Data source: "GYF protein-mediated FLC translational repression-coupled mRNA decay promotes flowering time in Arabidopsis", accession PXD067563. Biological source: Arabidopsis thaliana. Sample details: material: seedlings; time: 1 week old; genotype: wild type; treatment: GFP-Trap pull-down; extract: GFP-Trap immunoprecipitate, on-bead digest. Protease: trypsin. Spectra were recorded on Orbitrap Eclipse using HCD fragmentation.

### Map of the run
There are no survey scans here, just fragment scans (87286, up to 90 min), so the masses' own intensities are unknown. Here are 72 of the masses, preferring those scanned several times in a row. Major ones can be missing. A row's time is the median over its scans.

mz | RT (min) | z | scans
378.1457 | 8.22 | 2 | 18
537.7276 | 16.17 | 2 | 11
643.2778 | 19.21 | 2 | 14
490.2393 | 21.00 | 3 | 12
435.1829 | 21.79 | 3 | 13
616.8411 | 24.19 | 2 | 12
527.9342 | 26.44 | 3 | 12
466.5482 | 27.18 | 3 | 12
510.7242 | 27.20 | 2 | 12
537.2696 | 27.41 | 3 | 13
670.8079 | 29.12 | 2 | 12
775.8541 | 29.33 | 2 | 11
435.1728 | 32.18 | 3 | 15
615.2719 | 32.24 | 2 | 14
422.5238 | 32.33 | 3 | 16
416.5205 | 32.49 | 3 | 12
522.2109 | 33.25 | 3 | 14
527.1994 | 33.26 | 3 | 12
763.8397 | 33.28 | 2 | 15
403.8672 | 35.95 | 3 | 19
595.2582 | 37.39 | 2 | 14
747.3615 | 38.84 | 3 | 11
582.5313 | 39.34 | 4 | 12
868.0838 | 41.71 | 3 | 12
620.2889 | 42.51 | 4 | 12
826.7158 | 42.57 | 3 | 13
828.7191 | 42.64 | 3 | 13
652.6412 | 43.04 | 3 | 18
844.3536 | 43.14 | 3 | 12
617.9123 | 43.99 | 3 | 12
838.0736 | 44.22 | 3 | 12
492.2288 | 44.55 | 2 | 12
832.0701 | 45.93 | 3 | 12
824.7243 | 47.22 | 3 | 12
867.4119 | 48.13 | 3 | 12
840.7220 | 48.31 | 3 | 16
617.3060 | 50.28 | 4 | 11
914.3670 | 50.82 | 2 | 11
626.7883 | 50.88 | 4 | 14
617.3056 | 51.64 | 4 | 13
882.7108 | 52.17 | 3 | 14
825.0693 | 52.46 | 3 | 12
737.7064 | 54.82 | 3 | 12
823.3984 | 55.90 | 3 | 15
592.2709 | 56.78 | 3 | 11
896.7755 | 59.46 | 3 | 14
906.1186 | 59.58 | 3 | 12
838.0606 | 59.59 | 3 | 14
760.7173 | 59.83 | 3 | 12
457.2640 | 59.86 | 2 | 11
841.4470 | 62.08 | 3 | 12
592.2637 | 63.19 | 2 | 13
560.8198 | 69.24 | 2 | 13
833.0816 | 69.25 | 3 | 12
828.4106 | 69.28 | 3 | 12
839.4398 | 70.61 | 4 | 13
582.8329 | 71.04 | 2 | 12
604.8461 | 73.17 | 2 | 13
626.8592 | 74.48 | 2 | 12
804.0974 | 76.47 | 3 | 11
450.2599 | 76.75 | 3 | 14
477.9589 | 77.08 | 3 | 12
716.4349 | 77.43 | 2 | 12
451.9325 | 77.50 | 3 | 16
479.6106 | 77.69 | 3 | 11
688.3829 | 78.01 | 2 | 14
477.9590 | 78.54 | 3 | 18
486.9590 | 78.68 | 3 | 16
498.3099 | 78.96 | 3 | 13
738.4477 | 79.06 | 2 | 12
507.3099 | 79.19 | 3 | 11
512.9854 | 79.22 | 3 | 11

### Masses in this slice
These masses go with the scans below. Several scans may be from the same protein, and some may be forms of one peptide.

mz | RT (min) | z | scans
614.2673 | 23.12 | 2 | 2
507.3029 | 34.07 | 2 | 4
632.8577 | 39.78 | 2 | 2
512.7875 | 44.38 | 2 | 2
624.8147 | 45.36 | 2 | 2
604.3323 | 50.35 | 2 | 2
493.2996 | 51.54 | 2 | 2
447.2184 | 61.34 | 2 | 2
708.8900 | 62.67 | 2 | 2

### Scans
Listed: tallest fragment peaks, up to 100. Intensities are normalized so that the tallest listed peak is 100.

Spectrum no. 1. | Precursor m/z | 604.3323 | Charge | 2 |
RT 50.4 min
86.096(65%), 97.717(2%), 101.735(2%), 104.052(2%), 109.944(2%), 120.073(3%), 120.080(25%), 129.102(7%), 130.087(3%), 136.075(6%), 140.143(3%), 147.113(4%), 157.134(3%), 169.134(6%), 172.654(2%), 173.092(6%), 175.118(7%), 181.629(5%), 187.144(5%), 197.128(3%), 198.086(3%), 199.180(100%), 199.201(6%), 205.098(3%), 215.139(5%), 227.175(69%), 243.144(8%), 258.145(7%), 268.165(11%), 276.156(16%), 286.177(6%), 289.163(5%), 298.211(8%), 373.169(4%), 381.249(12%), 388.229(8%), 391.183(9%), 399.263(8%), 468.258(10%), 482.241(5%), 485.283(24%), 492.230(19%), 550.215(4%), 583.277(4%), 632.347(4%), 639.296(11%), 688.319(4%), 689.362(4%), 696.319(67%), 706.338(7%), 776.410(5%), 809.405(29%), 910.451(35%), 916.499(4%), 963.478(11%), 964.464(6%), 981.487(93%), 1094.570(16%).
Putative IDs:
#1 ILATLGFTDEK, confident, 99%
Ion assignments:
- 86.096: imm. L/I
- 120.080: imm. F
- 129.102: y1-18
- 130.087: y1-17
- 147.113: y1
- 173.092: internal-AT
- 187.144: internal-TL-28
- 197.128: internal-TL-18
- 199.180: a2
- 205.098: internal-GF
- 215.139: internal-TL
- 227.175: b2
- 258.145: y2-18
- 268.165: internal-LAT-18
- 276.156: y2
- 286.177: internal-LAT
- 298.211: b3
- 373.169: y3-18
- 381.249: b4-18
- 391.183: y3
- 399.263: b4
- 482.241: y9-18^2+
- 492.230: y4
- 639.296: y5
- 696.319: y6
- 809.405: y7
- 910.451: y8
- 963.478: y9-18
- 964.464: y9-17
- 981.487: y9
- 1094.570: y10

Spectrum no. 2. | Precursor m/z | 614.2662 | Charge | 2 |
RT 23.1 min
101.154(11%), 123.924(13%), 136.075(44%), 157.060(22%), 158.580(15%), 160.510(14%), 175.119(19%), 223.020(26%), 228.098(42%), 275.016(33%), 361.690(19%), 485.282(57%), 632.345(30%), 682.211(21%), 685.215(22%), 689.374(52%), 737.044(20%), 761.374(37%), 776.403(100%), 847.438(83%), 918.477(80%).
Putative IDs: no confident match

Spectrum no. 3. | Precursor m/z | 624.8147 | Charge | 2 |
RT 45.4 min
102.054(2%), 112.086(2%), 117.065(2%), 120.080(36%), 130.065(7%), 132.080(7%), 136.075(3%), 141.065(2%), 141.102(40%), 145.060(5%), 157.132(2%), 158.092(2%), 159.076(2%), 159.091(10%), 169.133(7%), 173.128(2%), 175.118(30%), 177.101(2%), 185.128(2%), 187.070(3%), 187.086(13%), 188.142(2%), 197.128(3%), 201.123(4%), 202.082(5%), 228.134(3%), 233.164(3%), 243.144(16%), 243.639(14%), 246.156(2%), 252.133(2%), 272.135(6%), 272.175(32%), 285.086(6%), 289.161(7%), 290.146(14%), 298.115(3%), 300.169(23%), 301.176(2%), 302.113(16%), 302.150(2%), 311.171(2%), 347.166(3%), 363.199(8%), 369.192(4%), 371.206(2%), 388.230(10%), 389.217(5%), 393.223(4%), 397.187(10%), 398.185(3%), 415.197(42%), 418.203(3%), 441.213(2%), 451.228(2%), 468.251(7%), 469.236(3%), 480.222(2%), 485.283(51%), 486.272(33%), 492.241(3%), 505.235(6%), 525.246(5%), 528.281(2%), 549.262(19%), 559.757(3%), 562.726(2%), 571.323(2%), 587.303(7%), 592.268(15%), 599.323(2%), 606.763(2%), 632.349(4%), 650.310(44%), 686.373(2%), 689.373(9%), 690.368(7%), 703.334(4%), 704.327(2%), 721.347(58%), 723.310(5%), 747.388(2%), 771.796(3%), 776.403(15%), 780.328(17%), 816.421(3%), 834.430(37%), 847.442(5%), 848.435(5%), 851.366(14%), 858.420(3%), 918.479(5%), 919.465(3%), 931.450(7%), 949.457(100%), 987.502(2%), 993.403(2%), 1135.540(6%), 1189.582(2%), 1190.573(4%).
Putative IDs:
#1 LWDLATGESTR, confident, 99%
Ion assignments:
- 102.054: imm. E
- 112.086: imm. R-17
- 141.065: internal-TG-18
- 157.132: internal-LA-28
- 158.092: y1-17
- 159.076: internal-TG
- 159.091: imm. W
- 175.118: y1
- 185.128: internal-LA
- 187.070: internal-GE
- 272.175: a2
- 300.169: b2
- 302.113: internal-WD
- 363.199: y3
- 397.187: b3-18
- 415.197: b3
- 492.241: y4
- 528.281: b4
- 549.262: y5
- 559.757: y10-17^2+
- 571.323: a5
- 599.323: b5
- 650.310: y6
- 703.334: y7-18
- 704.327: y7-17
- 721.347: y7
- 816.421: y8-18
- 834.430: y8
- 931.450: y9-18
- 949.457: y9
- 1135.540: y10

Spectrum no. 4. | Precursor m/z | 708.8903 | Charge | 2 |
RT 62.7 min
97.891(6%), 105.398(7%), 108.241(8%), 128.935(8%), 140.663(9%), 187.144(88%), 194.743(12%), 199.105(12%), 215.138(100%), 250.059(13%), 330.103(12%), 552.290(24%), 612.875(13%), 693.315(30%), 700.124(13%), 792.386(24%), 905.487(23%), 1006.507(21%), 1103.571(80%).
Putative IDs:
#1 TLVPTIVSASWDK, confident, 99%
Ion assignments:
- 187.144: a2
- 215.138: b2
- 552.290: y10^2+
- 693.315: y6
- 792.386: y7
- 905.487: y8
- 1006.507: y9
- 1103.571: y10

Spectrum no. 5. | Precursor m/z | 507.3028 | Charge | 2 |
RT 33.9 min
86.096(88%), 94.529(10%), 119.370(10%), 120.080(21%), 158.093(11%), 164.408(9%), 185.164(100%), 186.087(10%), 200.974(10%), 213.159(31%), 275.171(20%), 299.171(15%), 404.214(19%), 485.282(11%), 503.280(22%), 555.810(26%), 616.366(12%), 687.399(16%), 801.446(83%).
Putative IDs:
#1 LVNALVEAGK, confident, 99%
Ion assignments:
- 86.096: imm. L/I
- 158.093: internal-NA-28
- 185.164: a2
- 186.087: internal-NA
- 213.159: b2
- 275.171: y3
- 299.171: internal-NAL
- 404.214: y4
- 503.280: y5
- 616.366: y6
- 687.399: y7
- 801.446: y8

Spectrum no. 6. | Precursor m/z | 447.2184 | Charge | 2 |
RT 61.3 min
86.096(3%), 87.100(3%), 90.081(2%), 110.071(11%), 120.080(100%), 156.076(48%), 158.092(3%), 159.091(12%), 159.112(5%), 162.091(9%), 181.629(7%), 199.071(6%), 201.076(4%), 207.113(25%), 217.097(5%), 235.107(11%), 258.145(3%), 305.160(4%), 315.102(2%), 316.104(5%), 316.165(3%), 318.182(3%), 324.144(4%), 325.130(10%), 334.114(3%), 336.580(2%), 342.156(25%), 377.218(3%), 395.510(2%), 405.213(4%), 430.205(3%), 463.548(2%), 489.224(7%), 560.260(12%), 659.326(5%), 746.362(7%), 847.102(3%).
Putative IDs:
#1 FSVAFWH, confident, 99%
Ion assignments:
- 110.071: imm. H
- 120.080: imm. F
- 156.076: y1
- 159.091: imm. W
- 207.113: a2
- 217.097: b2-18
- 235.107: b2
- 258.145: internal-SVA
- 316.165: b3-18
- 318.182: internal-VAF
- 324.144: y2-18
- 342.156: y2
- 377.218: a4
- 405.213: b4
- 489.224: y3
- 560.260: y4
- 659.326: y5
- 746.362: y6

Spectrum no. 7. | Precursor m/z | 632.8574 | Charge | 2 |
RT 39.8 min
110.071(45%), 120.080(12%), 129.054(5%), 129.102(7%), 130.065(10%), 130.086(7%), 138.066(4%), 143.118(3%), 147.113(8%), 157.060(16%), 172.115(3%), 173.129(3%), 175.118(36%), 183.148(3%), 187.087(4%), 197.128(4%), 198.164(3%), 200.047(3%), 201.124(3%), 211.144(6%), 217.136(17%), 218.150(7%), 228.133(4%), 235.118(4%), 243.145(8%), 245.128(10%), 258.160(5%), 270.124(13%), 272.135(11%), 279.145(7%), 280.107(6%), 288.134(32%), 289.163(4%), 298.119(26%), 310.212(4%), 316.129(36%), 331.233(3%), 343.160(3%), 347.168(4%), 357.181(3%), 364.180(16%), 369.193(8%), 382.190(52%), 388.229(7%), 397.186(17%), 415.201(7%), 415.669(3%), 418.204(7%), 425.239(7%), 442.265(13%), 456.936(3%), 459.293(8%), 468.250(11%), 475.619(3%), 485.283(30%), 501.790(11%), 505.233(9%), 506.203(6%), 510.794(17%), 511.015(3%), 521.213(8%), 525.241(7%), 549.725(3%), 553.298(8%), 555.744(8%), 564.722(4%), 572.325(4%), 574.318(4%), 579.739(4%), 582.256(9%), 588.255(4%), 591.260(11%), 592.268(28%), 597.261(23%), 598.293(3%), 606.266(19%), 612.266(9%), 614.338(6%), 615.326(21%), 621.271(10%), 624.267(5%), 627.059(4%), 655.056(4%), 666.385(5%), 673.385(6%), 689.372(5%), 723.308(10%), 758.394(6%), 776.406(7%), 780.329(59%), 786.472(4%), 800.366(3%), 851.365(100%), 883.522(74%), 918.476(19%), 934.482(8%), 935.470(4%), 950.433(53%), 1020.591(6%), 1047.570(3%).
Putative IDs:
#1 MIHPIVDQLAK, confident, 99%
Ion assignments:
- 110.071: imm. H
- 129.102: y1-18
- 130.086: y1-17
- 147.113: y1
- 201.124: y2-17
- 217.136: a2
- 218.150: y2
- 245.128: b2
- 279.145: y5-17^2+
- 310.212: internal-PIV
- 331.233: y3
- 343.160: internal-VDQ
- 364.180: b3-18
- 382.190: b3
- 425.239: internal-PIVD
- 442.265: y8^2+
- 459.293: y4
- 501.790: y9-18^2+
- 510.794: y9^2+
- 553.298: internal-PIVDQ
- 574.318: y5
- 666.385: internal-PIVDQL
- 673.385: y6
- 786.472: y7
- 883.522: y8
- 934.482: b8
- 1020.591: y9
- 1047.570: b9

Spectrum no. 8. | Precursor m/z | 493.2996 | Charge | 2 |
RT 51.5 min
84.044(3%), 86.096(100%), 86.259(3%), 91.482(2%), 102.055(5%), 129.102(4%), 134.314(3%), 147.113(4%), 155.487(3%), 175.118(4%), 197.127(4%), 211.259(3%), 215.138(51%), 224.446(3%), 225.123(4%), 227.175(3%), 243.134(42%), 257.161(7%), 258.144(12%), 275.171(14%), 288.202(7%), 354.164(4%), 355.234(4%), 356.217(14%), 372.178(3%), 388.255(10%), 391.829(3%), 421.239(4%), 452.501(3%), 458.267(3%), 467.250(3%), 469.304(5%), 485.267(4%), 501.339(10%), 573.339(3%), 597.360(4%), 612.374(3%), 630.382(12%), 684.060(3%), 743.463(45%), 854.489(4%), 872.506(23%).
Putative IDs:
#1 IELELLQK, confident, 99%
Ion assignments:
- 84.044: imm. E-18
- 86.096: imm. L/I
- 102.055: imm. E
- 129.102: y1-18
- 147.113: y1
- 215.138: a2
- 225.123: b2-18
- 227.175: internal-LL
- 243.134: b2
- 257.161: y2-18
- 258.144: y2-17
- 275.171: y2
- 354.164: internal-ELE-18
- 355.234: internal-LLQ
- 356.217: b3
- 372.178: internal-ELE
- 388.255: y3
- 467.250: b4-18
- 469.304: internal-LELL
- 501.339: y4
- 612.374: y5-18
- 630.382: y5
- 743.463: y6
- 854.489: y7-18
- 872.506: y7

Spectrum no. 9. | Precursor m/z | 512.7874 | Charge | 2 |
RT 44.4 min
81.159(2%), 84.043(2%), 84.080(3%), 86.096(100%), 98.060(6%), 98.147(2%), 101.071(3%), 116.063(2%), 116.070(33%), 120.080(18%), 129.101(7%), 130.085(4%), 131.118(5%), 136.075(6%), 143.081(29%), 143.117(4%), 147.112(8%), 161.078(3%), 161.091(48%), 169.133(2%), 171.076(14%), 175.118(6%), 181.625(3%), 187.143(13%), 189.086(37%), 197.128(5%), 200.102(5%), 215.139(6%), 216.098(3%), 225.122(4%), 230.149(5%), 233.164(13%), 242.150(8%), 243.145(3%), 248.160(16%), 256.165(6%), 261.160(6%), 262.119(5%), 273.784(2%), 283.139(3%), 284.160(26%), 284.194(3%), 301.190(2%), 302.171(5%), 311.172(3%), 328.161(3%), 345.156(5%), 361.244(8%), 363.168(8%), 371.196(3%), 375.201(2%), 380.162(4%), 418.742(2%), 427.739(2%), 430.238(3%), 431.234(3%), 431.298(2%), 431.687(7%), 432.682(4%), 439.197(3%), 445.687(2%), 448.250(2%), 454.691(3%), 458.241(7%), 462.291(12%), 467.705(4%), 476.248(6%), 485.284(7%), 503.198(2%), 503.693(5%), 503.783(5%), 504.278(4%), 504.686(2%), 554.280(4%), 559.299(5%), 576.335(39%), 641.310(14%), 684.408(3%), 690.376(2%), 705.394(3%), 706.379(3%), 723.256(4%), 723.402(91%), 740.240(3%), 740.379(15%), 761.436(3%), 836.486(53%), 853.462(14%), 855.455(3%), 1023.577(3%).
Putative IDs:
#1 STLFNTLTK, confident, 99%
Ion assignments:
- 84.080: imm. K-17
- 86.096: imm. L/I
- 120.080: imm. F
- 129.101: y1-18
- 130.085: y1-17
- 147.112: y1
- 161.091: a2
- 171.076: b2-18
- 187.143: internal-TL-28
- 189.086: b2
- 197.128: internal-TL-18
- 215.139: internal-TL
- 216.098: internal-NT
- 230.149: y2-18
- 233.164: internal-LF-28
- 248.160: y2
- 261.160: internal-LF
- 262.119: internal-FN
- 284.160: b3-18
- 302.171: b3
- 345.156: internal-FNT-18
- 361.244: y3
- 363.168: internal-FNT
- 375.201: internal-LFN
- 418.742: y7^2+
- 462.291: y4
- 476.248: internal-TLFN
- 503.783: precursor-18^2+
- 504.278: precursor-17^2+
- 576.335: y5
- 705.394: y6-18
- 706.379: y6-17
- 723.402: y6
- 836.486: y7

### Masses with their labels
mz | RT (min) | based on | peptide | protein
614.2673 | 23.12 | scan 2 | unassigned | -
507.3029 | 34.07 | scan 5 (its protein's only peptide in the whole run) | LVNALVEAGK | MOP9.8 (rests on one peptide)
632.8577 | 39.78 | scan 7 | MIHPIVDQLAK | At3g15360
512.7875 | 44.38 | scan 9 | STLFNTLTK | YchF1
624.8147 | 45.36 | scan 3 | LWDLATGESTR | RACK1B
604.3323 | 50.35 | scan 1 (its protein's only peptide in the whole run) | ILATLGFTDEK | CLPT2 (rests on one peptide)
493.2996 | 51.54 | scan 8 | IELELLQK | YchF1
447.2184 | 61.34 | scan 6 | FSVAFWH | XYLA
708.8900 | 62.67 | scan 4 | TLVPTIVSASWDK | RACK1B (or a close relative)

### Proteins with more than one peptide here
- Scans 3 and 4: 2 peptides of Small ribosomal subunit protein RACK1y (RACK1B, Q9C4Z6). These scans cover residues 89-99 and 161-173 of its 326 residues. 1 of the peptides could also come from a close relative.
- Scans 8 and 9: 2 peptides of Obg-like ATPase 1 (YchF1, Q9SA73). These scans cover residues 38-46 and 183-190 of its 394 residues.